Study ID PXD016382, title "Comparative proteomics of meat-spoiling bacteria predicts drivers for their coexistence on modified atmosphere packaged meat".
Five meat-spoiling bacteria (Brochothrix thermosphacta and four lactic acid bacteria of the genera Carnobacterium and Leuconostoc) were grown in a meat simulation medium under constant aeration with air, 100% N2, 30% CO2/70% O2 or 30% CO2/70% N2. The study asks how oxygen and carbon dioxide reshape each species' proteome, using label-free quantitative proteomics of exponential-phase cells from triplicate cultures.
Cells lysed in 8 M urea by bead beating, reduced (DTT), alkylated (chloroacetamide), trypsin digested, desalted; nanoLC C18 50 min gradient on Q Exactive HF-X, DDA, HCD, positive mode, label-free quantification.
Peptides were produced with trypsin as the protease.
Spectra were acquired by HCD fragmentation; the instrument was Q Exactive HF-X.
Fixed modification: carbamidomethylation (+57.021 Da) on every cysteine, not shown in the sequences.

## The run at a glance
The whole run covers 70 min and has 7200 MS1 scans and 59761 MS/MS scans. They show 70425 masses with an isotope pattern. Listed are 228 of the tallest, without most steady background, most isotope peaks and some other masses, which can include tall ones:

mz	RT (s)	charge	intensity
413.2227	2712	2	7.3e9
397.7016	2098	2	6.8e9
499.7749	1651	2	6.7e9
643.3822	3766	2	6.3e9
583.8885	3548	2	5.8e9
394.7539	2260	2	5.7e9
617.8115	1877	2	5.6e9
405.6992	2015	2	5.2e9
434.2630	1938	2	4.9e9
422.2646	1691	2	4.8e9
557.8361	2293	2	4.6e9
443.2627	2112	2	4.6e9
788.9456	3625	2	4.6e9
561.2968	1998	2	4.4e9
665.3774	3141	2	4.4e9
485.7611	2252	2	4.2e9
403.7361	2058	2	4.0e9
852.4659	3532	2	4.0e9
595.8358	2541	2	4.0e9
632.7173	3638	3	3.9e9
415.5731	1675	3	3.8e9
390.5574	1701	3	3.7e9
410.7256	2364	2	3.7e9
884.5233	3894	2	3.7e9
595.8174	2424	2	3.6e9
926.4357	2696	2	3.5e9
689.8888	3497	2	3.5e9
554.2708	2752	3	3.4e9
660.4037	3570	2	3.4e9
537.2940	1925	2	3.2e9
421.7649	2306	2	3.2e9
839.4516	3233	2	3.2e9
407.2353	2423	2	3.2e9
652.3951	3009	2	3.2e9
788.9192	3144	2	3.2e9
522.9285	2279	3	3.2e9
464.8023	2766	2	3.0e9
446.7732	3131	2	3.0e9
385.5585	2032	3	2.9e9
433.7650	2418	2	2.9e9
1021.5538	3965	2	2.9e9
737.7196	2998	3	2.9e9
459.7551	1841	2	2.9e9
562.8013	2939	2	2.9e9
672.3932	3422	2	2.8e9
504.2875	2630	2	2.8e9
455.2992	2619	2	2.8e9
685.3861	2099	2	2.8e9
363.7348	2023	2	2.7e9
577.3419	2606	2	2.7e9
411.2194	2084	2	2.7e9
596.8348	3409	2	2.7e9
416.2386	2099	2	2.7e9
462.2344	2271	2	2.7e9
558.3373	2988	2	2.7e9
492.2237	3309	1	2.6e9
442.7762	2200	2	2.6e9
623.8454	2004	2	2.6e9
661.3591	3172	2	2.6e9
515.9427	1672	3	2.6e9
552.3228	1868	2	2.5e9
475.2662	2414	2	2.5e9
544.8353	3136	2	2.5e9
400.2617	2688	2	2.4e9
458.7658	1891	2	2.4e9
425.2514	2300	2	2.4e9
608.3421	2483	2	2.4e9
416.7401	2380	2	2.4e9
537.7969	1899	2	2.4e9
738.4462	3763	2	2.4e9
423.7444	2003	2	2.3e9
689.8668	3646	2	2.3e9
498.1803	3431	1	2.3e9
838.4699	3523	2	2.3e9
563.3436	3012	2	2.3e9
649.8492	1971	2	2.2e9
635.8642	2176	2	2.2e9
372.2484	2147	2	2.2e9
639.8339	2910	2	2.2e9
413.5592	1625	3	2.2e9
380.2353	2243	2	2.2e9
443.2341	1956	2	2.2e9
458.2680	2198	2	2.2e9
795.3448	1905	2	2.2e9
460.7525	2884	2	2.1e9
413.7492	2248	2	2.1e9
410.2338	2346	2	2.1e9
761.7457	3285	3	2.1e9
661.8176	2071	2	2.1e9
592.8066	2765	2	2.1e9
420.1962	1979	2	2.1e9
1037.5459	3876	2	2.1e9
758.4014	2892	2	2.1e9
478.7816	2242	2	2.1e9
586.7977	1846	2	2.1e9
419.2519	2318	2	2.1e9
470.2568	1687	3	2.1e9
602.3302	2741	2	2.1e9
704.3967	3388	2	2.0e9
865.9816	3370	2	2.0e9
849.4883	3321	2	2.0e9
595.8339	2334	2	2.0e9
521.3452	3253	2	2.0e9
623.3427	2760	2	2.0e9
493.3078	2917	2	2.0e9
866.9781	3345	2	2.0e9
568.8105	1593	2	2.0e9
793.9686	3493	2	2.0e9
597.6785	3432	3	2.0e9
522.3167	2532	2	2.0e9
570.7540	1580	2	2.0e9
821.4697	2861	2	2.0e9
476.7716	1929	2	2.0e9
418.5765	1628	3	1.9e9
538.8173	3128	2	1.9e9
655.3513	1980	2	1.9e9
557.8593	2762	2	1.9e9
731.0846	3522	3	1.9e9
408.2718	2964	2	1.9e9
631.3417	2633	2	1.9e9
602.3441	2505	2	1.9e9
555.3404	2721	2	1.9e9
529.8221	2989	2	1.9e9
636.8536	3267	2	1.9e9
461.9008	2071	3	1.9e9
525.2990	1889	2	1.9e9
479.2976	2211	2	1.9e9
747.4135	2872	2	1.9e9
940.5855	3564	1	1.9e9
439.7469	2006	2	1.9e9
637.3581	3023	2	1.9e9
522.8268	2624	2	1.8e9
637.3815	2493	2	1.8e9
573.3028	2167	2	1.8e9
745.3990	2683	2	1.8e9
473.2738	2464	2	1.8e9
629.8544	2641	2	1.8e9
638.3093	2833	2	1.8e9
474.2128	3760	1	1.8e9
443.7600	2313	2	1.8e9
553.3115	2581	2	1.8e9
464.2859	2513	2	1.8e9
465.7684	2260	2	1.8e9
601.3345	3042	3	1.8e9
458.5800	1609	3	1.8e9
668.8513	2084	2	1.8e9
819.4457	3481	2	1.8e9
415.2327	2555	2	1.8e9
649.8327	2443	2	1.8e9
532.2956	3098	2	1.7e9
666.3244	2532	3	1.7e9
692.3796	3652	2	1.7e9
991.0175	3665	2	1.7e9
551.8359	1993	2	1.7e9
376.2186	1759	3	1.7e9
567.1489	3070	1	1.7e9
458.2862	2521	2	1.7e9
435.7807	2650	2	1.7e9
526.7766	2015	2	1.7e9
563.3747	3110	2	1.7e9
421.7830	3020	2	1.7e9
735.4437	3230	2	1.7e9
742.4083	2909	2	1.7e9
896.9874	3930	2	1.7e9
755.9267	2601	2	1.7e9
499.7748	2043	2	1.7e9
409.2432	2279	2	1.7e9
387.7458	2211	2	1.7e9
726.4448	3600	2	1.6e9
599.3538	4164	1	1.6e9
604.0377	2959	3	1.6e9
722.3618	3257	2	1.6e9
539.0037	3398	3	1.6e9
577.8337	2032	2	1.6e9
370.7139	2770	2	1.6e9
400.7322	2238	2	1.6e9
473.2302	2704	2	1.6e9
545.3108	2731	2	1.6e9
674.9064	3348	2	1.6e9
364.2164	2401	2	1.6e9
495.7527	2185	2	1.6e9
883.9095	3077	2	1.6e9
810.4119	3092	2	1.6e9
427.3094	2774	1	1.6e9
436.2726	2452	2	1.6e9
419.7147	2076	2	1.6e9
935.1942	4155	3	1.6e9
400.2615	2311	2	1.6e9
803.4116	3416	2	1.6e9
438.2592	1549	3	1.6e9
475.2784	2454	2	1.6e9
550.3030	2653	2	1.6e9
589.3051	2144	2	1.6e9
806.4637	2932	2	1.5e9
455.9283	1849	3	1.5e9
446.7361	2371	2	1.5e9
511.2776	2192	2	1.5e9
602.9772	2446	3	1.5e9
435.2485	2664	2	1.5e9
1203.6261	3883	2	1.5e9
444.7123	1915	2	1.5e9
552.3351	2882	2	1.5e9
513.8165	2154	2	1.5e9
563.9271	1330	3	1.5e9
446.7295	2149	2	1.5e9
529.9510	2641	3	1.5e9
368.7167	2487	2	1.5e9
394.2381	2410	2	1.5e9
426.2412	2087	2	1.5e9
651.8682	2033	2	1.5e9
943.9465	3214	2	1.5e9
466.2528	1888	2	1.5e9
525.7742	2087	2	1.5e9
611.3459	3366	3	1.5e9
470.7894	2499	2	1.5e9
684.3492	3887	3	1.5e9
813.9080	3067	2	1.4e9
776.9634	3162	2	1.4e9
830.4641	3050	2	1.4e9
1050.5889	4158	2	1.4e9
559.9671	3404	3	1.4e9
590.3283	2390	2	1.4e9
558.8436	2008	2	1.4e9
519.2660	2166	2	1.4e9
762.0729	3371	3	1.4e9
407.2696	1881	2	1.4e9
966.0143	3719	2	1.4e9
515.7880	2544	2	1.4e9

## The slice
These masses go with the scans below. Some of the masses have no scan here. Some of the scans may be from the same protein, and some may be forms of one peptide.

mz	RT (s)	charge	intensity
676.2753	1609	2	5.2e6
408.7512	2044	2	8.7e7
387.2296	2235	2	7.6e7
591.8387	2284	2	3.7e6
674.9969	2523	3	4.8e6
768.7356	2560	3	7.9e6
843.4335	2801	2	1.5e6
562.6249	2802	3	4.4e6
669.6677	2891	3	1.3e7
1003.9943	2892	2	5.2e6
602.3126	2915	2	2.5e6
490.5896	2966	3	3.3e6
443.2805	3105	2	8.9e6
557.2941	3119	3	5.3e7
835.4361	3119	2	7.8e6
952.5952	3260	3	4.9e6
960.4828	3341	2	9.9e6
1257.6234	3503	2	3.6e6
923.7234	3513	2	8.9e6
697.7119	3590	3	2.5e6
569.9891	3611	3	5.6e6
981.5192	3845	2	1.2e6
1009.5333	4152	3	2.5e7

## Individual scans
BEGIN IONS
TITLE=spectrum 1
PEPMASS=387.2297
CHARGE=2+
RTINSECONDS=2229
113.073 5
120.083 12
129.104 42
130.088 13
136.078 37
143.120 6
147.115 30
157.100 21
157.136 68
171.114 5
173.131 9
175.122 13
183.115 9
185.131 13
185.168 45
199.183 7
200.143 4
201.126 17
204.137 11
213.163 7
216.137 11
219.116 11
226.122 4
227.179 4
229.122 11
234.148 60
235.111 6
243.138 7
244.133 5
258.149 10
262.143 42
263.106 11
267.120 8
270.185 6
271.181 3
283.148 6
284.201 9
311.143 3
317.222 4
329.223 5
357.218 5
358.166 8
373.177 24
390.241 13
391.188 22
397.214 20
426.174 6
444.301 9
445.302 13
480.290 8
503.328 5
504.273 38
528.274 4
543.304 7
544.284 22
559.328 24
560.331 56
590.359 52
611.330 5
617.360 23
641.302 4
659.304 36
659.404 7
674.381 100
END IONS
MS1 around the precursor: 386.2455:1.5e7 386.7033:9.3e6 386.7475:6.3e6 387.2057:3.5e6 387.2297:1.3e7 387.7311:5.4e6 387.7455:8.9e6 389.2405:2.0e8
Labelled peaks:
a2: 129.104
y1-NH3: 130.088
y1: 147.115
b2: 157.100
y2-H2O: 244.133
y2: 262.143
b3: 270.185
GLL internal: 284.201
LED internal: 358.166
y3-H2O: 373.177
y3: 391.188
y4: 504.273
y5: 617.360
y6: 674.381
ID: VGLLEDK - 99%
Protein: ABC transporter ATP-binding protein (BTBSAS_90116, A0A1D2LPR8)

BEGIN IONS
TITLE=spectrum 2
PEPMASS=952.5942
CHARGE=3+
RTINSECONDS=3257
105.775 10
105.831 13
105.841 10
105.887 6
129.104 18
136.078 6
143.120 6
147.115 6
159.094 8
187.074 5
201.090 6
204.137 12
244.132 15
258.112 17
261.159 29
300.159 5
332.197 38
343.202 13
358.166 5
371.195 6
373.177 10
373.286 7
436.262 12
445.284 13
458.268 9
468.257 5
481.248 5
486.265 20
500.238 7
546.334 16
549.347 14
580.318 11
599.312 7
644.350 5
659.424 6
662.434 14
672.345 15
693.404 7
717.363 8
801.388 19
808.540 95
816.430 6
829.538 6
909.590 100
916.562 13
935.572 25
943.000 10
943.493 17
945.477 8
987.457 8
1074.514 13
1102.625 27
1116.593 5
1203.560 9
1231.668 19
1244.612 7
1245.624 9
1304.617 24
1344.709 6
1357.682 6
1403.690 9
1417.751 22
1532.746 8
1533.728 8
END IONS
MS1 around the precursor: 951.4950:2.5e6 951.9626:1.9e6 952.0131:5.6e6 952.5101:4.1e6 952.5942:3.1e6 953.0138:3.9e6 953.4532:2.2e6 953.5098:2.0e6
Labelled peaks: -
ID: unassigned

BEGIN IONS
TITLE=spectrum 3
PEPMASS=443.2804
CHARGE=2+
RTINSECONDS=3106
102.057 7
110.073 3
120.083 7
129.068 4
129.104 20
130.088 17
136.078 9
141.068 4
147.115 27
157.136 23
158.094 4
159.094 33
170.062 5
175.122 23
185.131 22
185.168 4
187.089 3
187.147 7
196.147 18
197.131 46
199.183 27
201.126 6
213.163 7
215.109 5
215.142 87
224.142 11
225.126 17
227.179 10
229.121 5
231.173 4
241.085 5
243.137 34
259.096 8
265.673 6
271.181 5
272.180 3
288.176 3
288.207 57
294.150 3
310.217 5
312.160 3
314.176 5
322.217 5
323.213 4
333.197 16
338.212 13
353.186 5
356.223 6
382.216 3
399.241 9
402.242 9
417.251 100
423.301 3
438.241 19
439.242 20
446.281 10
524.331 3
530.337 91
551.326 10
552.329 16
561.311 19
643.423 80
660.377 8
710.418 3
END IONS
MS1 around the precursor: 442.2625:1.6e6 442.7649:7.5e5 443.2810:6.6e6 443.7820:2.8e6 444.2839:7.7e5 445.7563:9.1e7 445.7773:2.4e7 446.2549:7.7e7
Labelled peaks:
a1: 102.057
y1-NH3: 158.094
y1: 175.122
LL-CO internal: 199.183
a2: 215.142
b2-H2O: 225.126
LL internal: 227.179
b2: 243.137
y4++: 265.673
y2-NH3: 271.181
y2: 288.207
y5++: 322.217
b3-H2O: 338.212
b3: 356.223
y3-H2O: 399.241
y3: 417.251
y4: 530.337
y5: 643.423
ID: ELLLELR - 60%; alternatively ELLIEIR - 35%
Protein: ABC transporter ATP-binding protein (BTBSAS_90116, A0A1D2LPR8)

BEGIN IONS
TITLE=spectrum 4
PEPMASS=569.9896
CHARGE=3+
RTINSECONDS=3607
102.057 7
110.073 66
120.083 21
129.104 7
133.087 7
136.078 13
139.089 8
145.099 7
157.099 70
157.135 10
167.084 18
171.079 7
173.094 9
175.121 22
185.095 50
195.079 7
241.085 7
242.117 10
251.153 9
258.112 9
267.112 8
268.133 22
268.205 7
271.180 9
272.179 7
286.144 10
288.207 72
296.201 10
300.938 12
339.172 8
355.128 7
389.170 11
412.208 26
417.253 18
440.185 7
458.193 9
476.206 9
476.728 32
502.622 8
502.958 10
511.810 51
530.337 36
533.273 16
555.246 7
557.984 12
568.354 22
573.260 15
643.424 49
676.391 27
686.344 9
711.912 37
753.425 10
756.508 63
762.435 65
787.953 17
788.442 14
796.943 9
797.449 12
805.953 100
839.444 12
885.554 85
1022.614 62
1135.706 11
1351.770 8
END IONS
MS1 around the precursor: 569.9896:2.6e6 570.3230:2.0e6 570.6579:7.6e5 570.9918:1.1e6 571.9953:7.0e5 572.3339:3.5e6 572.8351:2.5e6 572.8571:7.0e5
Labelled peaks:
imm E: 102.057
imm H: 110.073
TA-CO internal: 145.099
a2: 157.099
b2-H2O: 167.084
TA internal: 173.094
y1: 175.121
b2: 185.095
IH internal: 251.153
HE internal: 267.112
b3-H2O: 268.133
y2-NH3: 271.180
b3: 286.144
y2: 288.207
b4-H2O: 339.172
TASE internal: 389.170
b8++: 412.208
y3: 417.253
b9++: 476.728
y8++: 511.810
y4: 530.337
b10++: 533.273
b6-H2O: 555.246
y9++: 568.354
b6: 573.260
y5: 643.424
y11++: 676.391
b7: 686.344
y12++: 711.912
y13-H2O++: 753.425
y6: 756.508
y13++: 762.435
y14-H2O++: 796.943
y14-H2O++ M+1: 797.449
y14++: 805.953
y7: 885.554
y8: 1022.614
y9: 1135.706
y11: 1351.770
ID: PSTASEIHELLLELR - 99%
Protein: ABC transporter ATP-binding protein (BTBSAS_90116, A0A1D2LPR8)

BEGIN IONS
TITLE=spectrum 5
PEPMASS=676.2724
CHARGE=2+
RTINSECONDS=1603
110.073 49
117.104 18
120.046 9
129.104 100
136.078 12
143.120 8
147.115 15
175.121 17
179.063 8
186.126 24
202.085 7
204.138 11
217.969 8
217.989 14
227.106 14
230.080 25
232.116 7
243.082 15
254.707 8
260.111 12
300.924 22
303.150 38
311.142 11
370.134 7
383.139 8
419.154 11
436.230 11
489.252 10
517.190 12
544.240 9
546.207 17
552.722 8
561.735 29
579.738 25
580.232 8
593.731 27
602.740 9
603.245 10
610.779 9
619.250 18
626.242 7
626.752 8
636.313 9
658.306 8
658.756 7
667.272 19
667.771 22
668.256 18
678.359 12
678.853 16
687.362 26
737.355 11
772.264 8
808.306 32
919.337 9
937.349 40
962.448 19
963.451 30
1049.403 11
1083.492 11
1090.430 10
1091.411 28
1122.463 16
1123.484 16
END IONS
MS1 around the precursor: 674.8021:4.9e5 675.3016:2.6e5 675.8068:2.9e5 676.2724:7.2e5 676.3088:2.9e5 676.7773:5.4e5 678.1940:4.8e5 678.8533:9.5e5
Labelled peaks: -
ID: no reliable match

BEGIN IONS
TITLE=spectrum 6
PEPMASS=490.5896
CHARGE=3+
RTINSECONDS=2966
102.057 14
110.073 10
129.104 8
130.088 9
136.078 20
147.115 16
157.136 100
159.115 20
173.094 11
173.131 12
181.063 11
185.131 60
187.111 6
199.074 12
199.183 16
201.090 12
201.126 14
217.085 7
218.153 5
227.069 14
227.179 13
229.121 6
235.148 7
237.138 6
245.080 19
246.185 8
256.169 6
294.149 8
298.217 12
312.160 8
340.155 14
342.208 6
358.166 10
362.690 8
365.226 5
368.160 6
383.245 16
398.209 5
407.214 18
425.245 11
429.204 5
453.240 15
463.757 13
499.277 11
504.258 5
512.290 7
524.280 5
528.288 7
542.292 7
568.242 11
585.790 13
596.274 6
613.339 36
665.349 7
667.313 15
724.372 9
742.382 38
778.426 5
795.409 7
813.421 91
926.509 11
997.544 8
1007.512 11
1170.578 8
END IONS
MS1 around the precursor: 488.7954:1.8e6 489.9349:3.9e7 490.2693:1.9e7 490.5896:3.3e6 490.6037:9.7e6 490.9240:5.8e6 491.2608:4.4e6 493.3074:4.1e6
Labelled peaks:
imm H: 110.073
y1-H2O: 129.104
y1-NH3: 130.088
imm Y: 136.078
y1: 147.115
a2: 173.131
b2: 201.126
y2: 218.153
y3: 365.226
y8++: 504.258
y4: 528.288
y9++: 585.790
y5: 665.349
y8: 1007.512
y9: 1170.578
ID: LSVYDNLHYFAK - 90%
Protein: ABC transporter ATP-binding protein (BTBSAS_90116, A0A1D2LPR8)
Apparently also in the isolation window: EDLLAIAETEHVK (3+, m/z 489.94): b2 245.080, y2 246.185, b3 358.166, y3 383.245, y4 512.290, b5 542.292, y5 613.339, y6 742.382, y7 813.421, y8 926.509, y9 997.544

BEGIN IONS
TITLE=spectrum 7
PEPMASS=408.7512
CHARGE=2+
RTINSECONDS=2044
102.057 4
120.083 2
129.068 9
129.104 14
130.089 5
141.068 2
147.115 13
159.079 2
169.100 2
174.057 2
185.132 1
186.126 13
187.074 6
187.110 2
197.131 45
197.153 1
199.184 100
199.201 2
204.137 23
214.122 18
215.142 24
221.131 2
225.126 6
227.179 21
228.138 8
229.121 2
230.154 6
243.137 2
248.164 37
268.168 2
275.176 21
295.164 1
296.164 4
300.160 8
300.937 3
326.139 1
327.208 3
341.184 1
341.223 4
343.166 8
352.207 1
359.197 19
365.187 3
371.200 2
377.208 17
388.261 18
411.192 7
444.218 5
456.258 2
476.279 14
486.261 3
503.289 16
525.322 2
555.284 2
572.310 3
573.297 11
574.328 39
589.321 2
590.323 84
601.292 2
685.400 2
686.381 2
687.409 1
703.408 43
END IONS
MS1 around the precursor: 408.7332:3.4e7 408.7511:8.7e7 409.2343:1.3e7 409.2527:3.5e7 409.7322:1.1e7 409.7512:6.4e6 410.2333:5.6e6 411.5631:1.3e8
Labelled peaks:
imm E: 102.057
y1-H2O: 129.104
y1-NH3: 130.089
y1: 147.115
NV-CO internal: 186.126
a2: 199.184
NV internal: 214.122
b2: 227.179
LN internal: 228.138
VE internal: 229.121
y2-H2O: 230.154
y2: 248.164
LNV internal: 327.208
b3: 341.223
NVE internal: 343.166
y6++: 352.207
y3-H2O: 359.197
y3: 377.208
NVET internal: 444.218
y4: 476.279
y5-H2O: 572.310
y5-NH3: 573.297
y5: 590.323
y6-H2O: 685.400
y6-NH3: 686.381
y6: 703.408
ID: LLNVETK - 95%
Protein: ABC transporter ATP-binding protein (BTBSAS_90116, A0A1D2LPR8)

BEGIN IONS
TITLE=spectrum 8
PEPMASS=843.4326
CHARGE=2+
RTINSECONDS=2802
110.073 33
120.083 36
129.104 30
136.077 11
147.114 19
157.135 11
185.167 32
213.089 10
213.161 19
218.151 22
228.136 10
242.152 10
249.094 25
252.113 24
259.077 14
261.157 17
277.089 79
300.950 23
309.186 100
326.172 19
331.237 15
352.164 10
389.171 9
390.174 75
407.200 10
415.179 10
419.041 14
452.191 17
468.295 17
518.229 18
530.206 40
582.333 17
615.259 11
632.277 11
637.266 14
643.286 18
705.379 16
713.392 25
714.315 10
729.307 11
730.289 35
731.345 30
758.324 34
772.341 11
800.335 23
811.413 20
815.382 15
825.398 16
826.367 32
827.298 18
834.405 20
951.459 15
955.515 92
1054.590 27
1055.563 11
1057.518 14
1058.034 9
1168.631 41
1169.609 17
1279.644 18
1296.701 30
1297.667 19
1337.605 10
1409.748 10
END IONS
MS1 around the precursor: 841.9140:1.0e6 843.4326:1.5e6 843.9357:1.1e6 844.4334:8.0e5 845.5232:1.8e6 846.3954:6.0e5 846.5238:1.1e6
Labelled peaks:
imm H: 110.073
y1-H2O: 129.104
y1: 147.114
VL-CO internal: 185.167
b2-CH4SO: 213.089
VL internal: 213.161
y2: 218.151
LQ internal: 242.152
a2: 249.094
NH internal: 252.113
b2-H2O: 259.077
b2: 277.089
b3-CH4SO: 326.172
y3: 331.237
b3: 390.174
y4: 468.295
b4: 518.229
y5: 582.333
b5-NH3: 615.259
b5: 632.277
y12++: 705.379
y6: 713.392
b6-NH3: 714.315
b6: 731.345
y7-NH3: 825.398
prec-H2O++: 834.405
y8: 955.515
y9: 1054.590
y10: 1168.631
y11-NH3: 1279.644
y11: 1296.701
b11-H2O: 1337.605
y12: 1409.748
ID: M(ox)ELQNVLEMNHIAK - 99%
Protein: ABC transporter ATP-binding protein (BTBSAS_90116, A0A1D2LPR8)

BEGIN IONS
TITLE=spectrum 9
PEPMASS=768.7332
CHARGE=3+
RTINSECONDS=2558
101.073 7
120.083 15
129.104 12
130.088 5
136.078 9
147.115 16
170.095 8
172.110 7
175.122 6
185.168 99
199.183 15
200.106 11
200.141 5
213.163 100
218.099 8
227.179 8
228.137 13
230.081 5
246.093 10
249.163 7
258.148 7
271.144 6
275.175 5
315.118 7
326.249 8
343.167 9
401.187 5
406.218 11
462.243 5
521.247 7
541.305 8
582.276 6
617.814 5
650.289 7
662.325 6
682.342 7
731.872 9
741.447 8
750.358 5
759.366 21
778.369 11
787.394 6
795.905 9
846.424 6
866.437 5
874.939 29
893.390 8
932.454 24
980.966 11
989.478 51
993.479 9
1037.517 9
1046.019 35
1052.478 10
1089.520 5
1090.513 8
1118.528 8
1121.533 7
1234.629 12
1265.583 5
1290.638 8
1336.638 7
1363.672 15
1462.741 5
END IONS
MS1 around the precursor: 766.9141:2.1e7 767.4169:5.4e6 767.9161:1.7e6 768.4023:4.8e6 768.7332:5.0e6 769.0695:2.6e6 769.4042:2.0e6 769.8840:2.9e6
Labelled peaks:
imm Q: 101.073
y1-H2O: 129.104
y1-NH3: 130.088
y1: 147.115
a2: 185.168
LL-CO internal: 199.183
LN-CO internal: 200.141
b2: 213.163
LL internal: 227.179
LN internal: 228.137
ND internal: 230.081
y2-NH3: 258.148
y2: 275.175
b3: 326.249
LND internal: 343.167
y3: 406.218
y4: 521.247
y10++: 617.814
y5: 650.289
y11++: 682.342
y12++: 731.872
y13-NH3++: 787.394
y13++: 795.905
y14++: 846.424
y15++: 874.939
y16++: 932.454
y17-NH3++: 980.966
y17++: 989.478
y8: 993.479
y18-NH3++: 1037.517
y18++: 1046.019
y9: 1121.533
y10: 1234.629
y11: 1363.672
y12: 1462.741
ID: VLLNDGTQVELQNTKEDMQK via the M+1 peak - 99%
Protein: ABC transporter ATP-binding protein (BTBSAS_90116, A0A1D2LPR8)

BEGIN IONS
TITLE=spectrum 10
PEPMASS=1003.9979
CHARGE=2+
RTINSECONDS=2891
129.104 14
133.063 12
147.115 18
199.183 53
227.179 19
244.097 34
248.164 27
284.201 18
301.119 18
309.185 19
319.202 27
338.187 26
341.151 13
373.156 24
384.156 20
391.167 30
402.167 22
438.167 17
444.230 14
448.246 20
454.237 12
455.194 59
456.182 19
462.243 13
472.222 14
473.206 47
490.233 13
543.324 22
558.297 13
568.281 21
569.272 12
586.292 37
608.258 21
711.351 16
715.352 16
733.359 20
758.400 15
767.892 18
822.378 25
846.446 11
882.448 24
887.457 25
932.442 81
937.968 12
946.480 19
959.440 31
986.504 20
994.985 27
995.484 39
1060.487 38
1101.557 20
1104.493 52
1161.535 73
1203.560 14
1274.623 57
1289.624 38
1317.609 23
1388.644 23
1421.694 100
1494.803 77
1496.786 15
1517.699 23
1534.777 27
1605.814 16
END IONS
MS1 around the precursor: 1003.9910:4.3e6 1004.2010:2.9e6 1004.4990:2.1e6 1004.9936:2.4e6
Labelled peaks:
y1-H2O: 129.104
y1: 147.115
b2: 244.097
y2: 248.164
b3: 301.119
y3: 319.202
b4-H2O: 384.156
b4: 402.167
y4: 448.246
b5-H2O: 455.194
b5-NH3: 456.182
b5: 473.206
a6: 558.297
b6-H2O: 568.281
b6: 586.292
y12++: 711.351
b7-H2O: 715.352
b7: 733.359
y13++: 767.892
y7: 822.378
b8: 846.446
y16++: 882.448
y17-NH3++: 937.968
y17++: 946.480
y8: 959.440
prec-H2O++: 994.985
prec-NH3++: 995.484
y9: 1060.487
y10: 1161.535
y11: 1274.623
y12: 1421.694
y13: 1534.777
y14: 1605.814
ID: DQGTAIFLTTHNMEEATK - 99%
Protein: ABC transporter ATP-binding protein (BTBSAS_90116, A0A1D2LPR8)

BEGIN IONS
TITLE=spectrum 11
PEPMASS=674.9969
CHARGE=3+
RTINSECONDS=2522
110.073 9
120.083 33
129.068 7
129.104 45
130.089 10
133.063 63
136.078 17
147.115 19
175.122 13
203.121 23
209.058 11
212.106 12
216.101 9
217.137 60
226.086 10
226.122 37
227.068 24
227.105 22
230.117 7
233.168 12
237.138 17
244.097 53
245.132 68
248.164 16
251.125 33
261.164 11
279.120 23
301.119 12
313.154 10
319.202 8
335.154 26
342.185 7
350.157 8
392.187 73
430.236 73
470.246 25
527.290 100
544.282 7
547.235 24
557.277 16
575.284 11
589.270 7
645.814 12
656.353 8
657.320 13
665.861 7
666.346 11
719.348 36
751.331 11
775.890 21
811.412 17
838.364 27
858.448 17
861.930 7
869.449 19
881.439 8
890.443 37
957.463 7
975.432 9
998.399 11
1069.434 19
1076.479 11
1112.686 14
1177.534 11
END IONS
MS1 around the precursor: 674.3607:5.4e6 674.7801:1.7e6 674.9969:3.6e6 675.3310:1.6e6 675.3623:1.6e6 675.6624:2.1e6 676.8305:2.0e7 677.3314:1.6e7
Relative to scan 10, this peptide measures about 15.99 Da heavier. Recurring here: scan 10's b2, b3, y1, y2 and y3. Shifted by that mass, divided by the ion's charge: that scan's y7 to 838.364, y8 to 975.432, y9 to 1076.479, y10 to 1177.534, y12++ to 719.348.
Labelled peaks:
imm H: 110.073
imm F: 120.083
y1-H2O: 129.104
y1-NH3: 130.089
y1: 147.115
GTA-H2O internal: 212.106
a2: 216.101
b2-H2O: 226.086
b2-NH3: 227.068
GTA internal: 230.117
b2: 244.097
y2: 248.164
b3: 301.119
y3: 319.202
y4-H2O: 430.236
y10++: 589.270
y11++: 645.814
y12++: 719.348
y13++: 775.890
y14++: 811.412
y7: 838.364
y16-CH4SO++: 858.448
y15++: 861.930
y16-H2O++: 881.439
y16++: 890.443
y8: 975.432
y9: 1076.479
y10: 1177.534
ID: DQGTAIFLTTHNM(ox)EEATK - 99%
Protein: ABC transporter ATP-binding protein (BTBSAS_90116, A0A1D2LPR8)

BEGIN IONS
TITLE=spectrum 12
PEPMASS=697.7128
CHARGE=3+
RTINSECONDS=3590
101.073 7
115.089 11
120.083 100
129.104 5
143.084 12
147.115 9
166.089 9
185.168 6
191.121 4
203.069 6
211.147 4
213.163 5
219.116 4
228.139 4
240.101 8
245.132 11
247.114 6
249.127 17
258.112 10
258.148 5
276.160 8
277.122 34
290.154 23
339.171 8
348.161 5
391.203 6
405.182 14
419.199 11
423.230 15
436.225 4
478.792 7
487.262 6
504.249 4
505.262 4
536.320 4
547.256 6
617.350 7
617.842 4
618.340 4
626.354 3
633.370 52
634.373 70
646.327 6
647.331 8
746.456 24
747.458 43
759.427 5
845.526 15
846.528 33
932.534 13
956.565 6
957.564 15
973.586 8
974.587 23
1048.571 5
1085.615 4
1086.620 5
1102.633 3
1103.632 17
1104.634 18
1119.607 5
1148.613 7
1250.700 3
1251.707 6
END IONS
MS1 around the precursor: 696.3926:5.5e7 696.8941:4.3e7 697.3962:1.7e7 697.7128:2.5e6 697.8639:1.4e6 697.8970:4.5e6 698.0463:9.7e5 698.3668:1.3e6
Labelled peaks:
imm Q: 101.073
y1-H2O: 129.104
y1: 147.115
b2: 203.069
y9: 1048.571
y10: 1119.607
ID: SDEQIATLLASLDETDLKK via the M+1 peak - 65%; alternatively something else - 35%
Protein: MarR family transcriptional regulator (CNY62_00470, A0A291BUR8), if the peptide is right

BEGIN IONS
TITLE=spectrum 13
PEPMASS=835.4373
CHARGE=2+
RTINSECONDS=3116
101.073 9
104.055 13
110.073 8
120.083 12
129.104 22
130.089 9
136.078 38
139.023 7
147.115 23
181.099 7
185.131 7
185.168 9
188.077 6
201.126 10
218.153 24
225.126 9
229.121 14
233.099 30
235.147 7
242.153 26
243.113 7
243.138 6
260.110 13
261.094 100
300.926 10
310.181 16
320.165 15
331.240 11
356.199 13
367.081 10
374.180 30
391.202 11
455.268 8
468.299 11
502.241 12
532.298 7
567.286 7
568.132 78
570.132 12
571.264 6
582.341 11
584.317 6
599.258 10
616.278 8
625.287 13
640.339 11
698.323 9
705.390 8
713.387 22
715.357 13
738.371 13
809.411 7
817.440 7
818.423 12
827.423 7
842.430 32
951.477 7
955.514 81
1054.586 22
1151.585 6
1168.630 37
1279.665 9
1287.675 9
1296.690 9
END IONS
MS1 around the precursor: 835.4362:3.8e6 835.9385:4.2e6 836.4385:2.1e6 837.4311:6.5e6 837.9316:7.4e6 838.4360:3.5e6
Against scan 8, this peptide measures about 15.99 Da lighter. Shared peaks include that scan's y4, y5, y6, y8, y9, y10, y11 and y12++. Moved by the same mass: that scan's b2 to 261.094, b3 to 374.180, b4 to 502.241, b5 to 616.278, b6 to 715.357.
Labelled peaks:
imm Q: 101.073
imm M: 104.055
imm H: 110.073
y1-H2O: 129.104
y1-NH3: 130.089
y1: 147.115
IA internal: 185.131
y2-NH3: 201.126
y2: 218.153
EL-H2O internal: 225.126
a2: 233.099
LQ internal: 242.153
QN internal: 243.113
EL internal: 243.138
b2: 261.094
y3: 331.240
LQN internal: 356.199
b3: 374.180
LQNV internal: 455.268
y4: 468.299
b4: 502.241
y5: 582.341
b5-NH3: 599.258
b5: 616.278
y11-NH3++: 640.339
b6-NH3: 698.323
y12++: 705.390
y6: 713.387
b6: 715.357
y7: 842.430
y8: 955.514
y9: 1054.586
y10: 1168.630
y11-NH3: 1279.665
y11: 1296.690
ID: MELQNVLEMNHIAK - 99%
Protein: ABC transporter ATP-binding protein (BTBSAS_90116, A0A1D2LPR8)

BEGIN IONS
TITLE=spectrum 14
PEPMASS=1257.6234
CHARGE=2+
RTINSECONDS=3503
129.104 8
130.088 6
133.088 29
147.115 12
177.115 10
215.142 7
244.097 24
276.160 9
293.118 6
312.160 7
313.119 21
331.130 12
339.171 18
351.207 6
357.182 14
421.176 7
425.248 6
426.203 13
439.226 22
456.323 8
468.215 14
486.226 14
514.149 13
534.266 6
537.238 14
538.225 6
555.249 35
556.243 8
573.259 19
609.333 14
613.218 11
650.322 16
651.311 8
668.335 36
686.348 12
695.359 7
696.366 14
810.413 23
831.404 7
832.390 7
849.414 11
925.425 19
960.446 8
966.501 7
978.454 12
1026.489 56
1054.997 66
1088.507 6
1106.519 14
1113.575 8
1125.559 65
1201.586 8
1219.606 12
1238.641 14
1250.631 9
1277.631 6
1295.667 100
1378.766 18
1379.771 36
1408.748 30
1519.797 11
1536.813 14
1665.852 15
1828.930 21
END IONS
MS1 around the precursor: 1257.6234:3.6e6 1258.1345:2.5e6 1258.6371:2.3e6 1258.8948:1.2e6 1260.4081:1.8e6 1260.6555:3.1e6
Labelled peaks:
y1-H2O: 129.104
y1-NH3: 130.088
y1: 147.115
a2: 215.142
NE internal: 244.097
y2: 276.160
YE internal: 293.118
NES-H2O internal: 313.119
NES internal: 331.130
b3-H2O: 339.171
b3: 357.182
YEQ internal: 421.176
y3: 439.226
b4-H2O: 468.215
b4: 486.226
IYEQ internal: 534.266
b5-H2O: 555.249
b5: 573.259
y5: 609.333
b6-H2O: 668.335
b6: 686.348
y6: 696.366
y7: 810.413
b7-H2O: 831.404
b7-NH3: 832.390
b7: 849.414
b8-H2O: 960.446
b8: 978.454
y9: 1026.489
b9-H2O: 1088.507
b9: 1106.519
y10: 1125.559
b10-H2O: 1201.586
b10: 1219.606
y11: 1238.641
y12: 1295.667
y13: 1408.748
y14-NH3: 1519.797
y14: 1536.813
y15: 1665.852
y16: 1828.930
ID: EINESIYEQIGIVTDNSGLYEK - 90%
Protein: ABC transporter ATP-binding protein (BTBSAS_90116, A0A1D2LPR8)

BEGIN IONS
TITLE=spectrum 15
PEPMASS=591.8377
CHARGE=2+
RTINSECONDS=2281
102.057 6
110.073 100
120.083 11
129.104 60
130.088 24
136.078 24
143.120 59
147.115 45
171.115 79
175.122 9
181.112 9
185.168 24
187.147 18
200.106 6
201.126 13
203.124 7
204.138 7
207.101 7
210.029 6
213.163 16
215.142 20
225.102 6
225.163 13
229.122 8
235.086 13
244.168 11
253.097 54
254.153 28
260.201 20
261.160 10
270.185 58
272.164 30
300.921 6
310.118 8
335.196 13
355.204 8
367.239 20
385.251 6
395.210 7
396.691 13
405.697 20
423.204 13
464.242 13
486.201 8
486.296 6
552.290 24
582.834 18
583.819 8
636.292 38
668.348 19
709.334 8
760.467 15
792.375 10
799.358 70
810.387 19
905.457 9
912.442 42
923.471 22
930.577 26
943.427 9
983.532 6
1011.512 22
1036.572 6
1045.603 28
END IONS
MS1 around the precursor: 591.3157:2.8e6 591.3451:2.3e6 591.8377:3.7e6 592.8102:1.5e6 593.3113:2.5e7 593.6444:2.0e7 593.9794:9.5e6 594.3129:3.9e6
Labelled peaks:
imm H: 110.073
y1-H2O: 129.104
y1-NH3: 130.088
y1: 147.115
a2: 225.102
b2-H2O: 235.086
b2: 253.097
GIT-H2O internal: 254.153
y2: 260.201
GIT internal: 272.164
b3: 310.118
a4: 395.210
b8-H2O++: 396.691
b8++: 405.697
b4: 423.204
prec-H2O++: 582.834
b7: 709.334
y7: 760.467
b8-H2O: 792.375
b8: 810.387
b9-H2O: 905.457
b9: 923.471
y9: 930.577
y10: 1045.603
ID: HDGITANTLIK - 99%
Protein: MarR family transcriptional regulator (CNY62_00470, A0A291BUR8)

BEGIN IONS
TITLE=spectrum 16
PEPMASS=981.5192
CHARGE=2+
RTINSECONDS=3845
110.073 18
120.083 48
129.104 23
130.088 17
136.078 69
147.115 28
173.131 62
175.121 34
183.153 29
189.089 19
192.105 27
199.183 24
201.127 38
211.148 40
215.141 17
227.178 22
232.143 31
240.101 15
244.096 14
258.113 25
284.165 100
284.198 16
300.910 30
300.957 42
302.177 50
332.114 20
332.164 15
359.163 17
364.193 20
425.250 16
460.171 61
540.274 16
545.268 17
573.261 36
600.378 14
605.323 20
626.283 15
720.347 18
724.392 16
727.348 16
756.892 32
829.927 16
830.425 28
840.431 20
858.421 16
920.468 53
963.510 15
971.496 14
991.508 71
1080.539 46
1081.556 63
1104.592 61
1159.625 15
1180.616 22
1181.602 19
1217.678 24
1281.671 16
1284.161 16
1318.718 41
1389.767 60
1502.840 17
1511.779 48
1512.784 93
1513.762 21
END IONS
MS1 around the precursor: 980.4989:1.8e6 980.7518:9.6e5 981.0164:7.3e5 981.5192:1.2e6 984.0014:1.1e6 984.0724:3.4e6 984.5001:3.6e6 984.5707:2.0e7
Labelled peaks:
y1-H2O: 129.104
y1-NH3: 130.088
y1: 147.115
b3: 332.114
b4: 460.171
b5: 573.261
y5: 605.323
b6-H2O: 626.283
y6: 720.347
b7-H2O: 727.348
b8-H2O: 840.431
b8: 858.421
y8: 920.468
y9: 991.508
y10: 1104.592
y11: 1217.678
y12: 1318.718
y13: 1389.767
y14: 1502.840
ID: SDEQIATLLASLDETDLK - 99%
Protein: MarR family transcriptional regulator (CNY62_00470, A0A291BUR8)

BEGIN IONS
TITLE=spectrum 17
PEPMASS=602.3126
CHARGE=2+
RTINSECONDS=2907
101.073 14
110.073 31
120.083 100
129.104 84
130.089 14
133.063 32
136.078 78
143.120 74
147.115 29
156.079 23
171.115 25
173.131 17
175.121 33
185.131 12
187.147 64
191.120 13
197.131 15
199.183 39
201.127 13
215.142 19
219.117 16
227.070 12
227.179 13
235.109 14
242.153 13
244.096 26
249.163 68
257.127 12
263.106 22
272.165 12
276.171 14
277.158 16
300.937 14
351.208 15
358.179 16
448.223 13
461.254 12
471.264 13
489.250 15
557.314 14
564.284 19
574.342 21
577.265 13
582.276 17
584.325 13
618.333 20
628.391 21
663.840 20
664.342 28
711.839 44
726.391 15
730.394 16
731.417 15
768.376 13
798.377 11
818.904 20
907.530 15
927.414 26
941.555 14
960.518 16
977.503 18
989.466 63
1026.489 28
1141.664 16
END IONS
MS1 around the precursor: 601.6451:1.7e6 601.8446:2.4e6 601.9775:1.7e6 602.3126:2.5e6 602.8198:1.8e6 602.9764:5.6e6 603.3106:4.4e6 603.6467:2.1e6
Against scan 10, the neutral mass is about 803.37 Da lighter. The peaks in common include scan 10's b2. Shifted by that mass: that scan's y11 to 471.264 (y4 here), y12 to 618.333 (y5 here), y13 to 731.417 (y6 here).
Labelled peaks:
imm Q: 101.073
imm H: 110.073
imm F: 120.083
y1: 156.079
b2-NH3: 227.070
b2: 244.096
y2: 257.127
y3: 358.179
y4: 471.264
y5: 618.333
y6: 731.417
y9: 960.518
ID: DQGTAIFLTTH - 95%
Protein: ABC transporter ATP-binding protein (BTBSAS_90116, A0A1D2LPR8)

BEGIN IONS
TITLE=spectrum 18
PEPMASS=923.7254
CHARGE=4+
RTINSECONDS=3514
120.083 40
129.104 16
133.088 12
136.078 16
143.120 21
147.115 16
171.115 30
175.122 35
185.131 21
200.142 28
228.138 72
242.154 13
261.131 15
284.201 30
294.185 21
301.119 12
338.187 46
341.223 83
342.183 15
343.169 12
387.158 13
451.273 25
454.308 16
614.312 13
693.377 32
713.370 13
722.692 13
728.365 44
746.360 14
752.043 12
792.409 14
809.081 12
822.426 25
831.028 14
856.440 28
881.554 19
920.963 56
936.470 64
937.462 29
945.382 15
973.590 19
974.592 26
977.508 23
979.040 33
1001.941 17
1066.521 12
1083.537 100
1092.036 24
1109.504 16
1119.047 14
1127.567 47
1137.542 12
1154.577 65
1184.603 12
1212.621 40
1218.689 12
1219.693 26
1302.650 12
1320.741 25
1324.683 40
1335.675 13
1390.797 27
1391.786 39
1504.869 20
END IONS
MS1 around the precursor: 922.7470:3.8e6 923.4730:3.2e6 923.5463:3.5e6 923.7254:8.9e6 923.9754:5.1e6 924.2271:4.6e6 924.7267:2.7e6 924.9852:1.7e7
Labelled peaks: -
ID: unidentified

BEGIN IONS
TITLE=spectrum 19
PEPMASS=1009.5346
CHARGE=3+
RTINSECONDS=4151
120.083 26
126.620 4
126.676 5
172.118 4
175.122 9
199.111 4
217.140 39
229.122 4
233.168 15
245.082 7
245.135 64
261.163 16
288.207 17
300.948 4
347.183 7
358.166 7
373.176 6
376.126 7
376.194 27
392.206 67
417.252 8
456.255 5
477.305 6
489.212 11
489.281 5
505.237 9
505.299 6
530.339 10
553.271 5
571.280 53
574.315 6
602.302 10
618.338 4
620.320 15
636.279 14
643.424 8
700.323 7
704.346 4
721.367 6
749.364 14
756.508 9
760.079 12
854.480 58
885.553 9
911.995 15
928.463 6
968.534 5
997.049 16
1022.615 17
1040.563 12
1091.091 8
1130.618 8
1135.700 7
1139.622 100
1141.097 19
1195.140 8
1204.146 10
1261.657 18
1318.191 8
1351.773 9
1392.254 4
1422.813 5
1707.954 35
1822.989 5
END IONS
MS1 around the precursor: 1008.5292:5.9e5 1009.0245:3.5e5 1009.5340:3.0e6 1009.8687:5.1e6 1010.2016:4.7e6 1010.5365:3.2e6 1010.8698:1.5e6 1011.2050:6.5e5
Compared with scan 4, the neutral mass is about 1318.63 Da heavier. The peaks in common include scan 4's y3, y4, y5, y6, y7, y8, y9 and y11.
Labelled peaks:
imm F: 120.083
y1: 175.122
PT internal: 199.111
a2: 217.140
LD internal: 229.122
LF-CO internal: 233.168
DE internal: 245.082
b2: 245.135
LF internal: 261.163
y2: 288.207
LDE internal: 358.166
SGLD internal: 373.176
FLD internal: 376.194
b3: 392.206
y3: 417.252
PTSGL internal: 456.255
LFLD internal: 489.281
FLDE internal: 505.237
y4: 530.339
PTSGLD internal: 571.280
b5: 620.320
y5: 643.424
a6: 721.367
b6: 749.364
y6: 756.508
y15++: 854.480
y7: 885.553
y16++: 911.995
y17++: 968.534
y18++: 997.049
y8: 1022.615
y19++: 1040.563
y20++: 1091.091
y21-H2O++: 1130.618
y9: 1135.700
y21++: 1139.622
y22-H2O++: 1195.140
y22++: 1204.146
y23++: 1261.657
y24++: 1318.191
y11: 1351.773
y12: 1422.813
y15: 1707.954
y16: 1822.989
ID: MLFLDEPTSGLDPSTASEIHELLLELR - 99%
Protein: ABC transporter ATP-binding protein (BTBSAS_90116, A0A1D2LPR8)

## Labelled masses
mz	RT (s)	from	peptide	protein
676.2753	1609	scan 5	unknown	-
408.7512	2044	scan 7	LLNVETK	ABC transporter ATP-binding protein (A0A1D2LPR8)
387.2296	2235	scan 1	VGLLEDK	ABC transporter ATP-binding protein (A0A1D2LPR8)
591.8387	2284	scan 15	HDGITANTLIK	MarR family transcriptional regulator (A0A291BUR8)
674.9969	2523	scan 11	DQGTAIFLTTHNM(ox)EEATK	ABC transporter ATP-binding protein (A0A1D2LPR8)
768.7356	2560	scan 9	VLLNDGTQVELQNTKEDMQK via the M+1 peak	ABC transporter ATP-binding protein (A0A1D2LPR8)
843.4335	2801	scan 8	M(ox)ELQNVLEMNHIAK	ABC transporter ATP-binding protein (A0A1D2LPR8)
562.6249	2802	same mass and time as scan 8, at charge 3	M(ox)ELQNVLEMNHIAK	ABC transporter ATP-binding protein (A0A1D2LPR8)
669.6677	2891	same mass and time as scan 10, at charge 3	DQGTAIFLTTHNMEEATK	ABC transporter ATP-binding protein (A0A1D2LPR8)
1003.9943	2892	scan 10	DQGTAIFLTTHNMEEATK	ABC transporter ATP-binding protein (A0A1D2LPR8)
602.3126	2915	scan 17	DQGTAIFLTTH	ABC transporter ATP-binding protein (A0A1D2LPR8)
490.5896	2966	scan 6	LSVYDNLHYFAK	ABC transporter ATP-binding protein (A0A1D2LPR8)
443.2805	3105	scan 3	ELLLELR (I or L uncertain)	ABC transporter ATP-binding protein (A0A1D2LPR8)
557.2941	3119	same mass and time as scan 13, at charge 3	MELQNVLEMNHIAK	ABC transporter ATP-binding protein (A0A1D2LPR8)
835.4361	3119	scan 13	MELQNVLEMNHIAK	ABC transporter ATP-binding protein (A0A1D2LPR8)
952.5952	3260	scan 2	unknown	-
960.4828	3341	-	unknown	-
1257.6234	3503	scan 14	EINESIYEQIGIVTDNSGLYEK	ABC transporter ATP-binding protein (A0A1D2LPR8)
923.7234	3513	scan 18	unknown	-
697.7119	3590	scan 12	SDEQIATLLASLDETDLKK via the M+1 peak (uncertain)	MarR family transcriptional regulator (A0A291BUR8), if the peptide is right
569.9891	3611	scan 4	PSTASEIHELLLELR	ABC transporter ATP-binding protein (A0A1D2LPR8)
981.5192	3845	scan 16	SDEQIATLLASLDETDLK	MarR family transcriptional regulator (A0A291BUR8)
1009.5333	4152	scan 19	MLFLDEPTSGLDPSTASEIHELLLELR	ABC transporter ATP-binding protein (A0A1D2LPR8)

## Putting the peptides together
- Scans 1, 3, 4, 6, 7, 8, 9, 10, 11, 13, 14, 17 and 19: 11 peptides of ABC transporter ATP-binding protein (BTBSAS_90116, A0A1D2LPR8). These scans cover residues 1-14, 72-112, 121-127, 154-198 and 232-251 of its 284 residues.
- Scans 15 and 16: 2 peptides of MarR family transcriptional regulator (CNY62_00470, A0A291BUR8). These scans cover residues 43-53 and 106-123 of its 147 residues. Scan 12 may belong here too.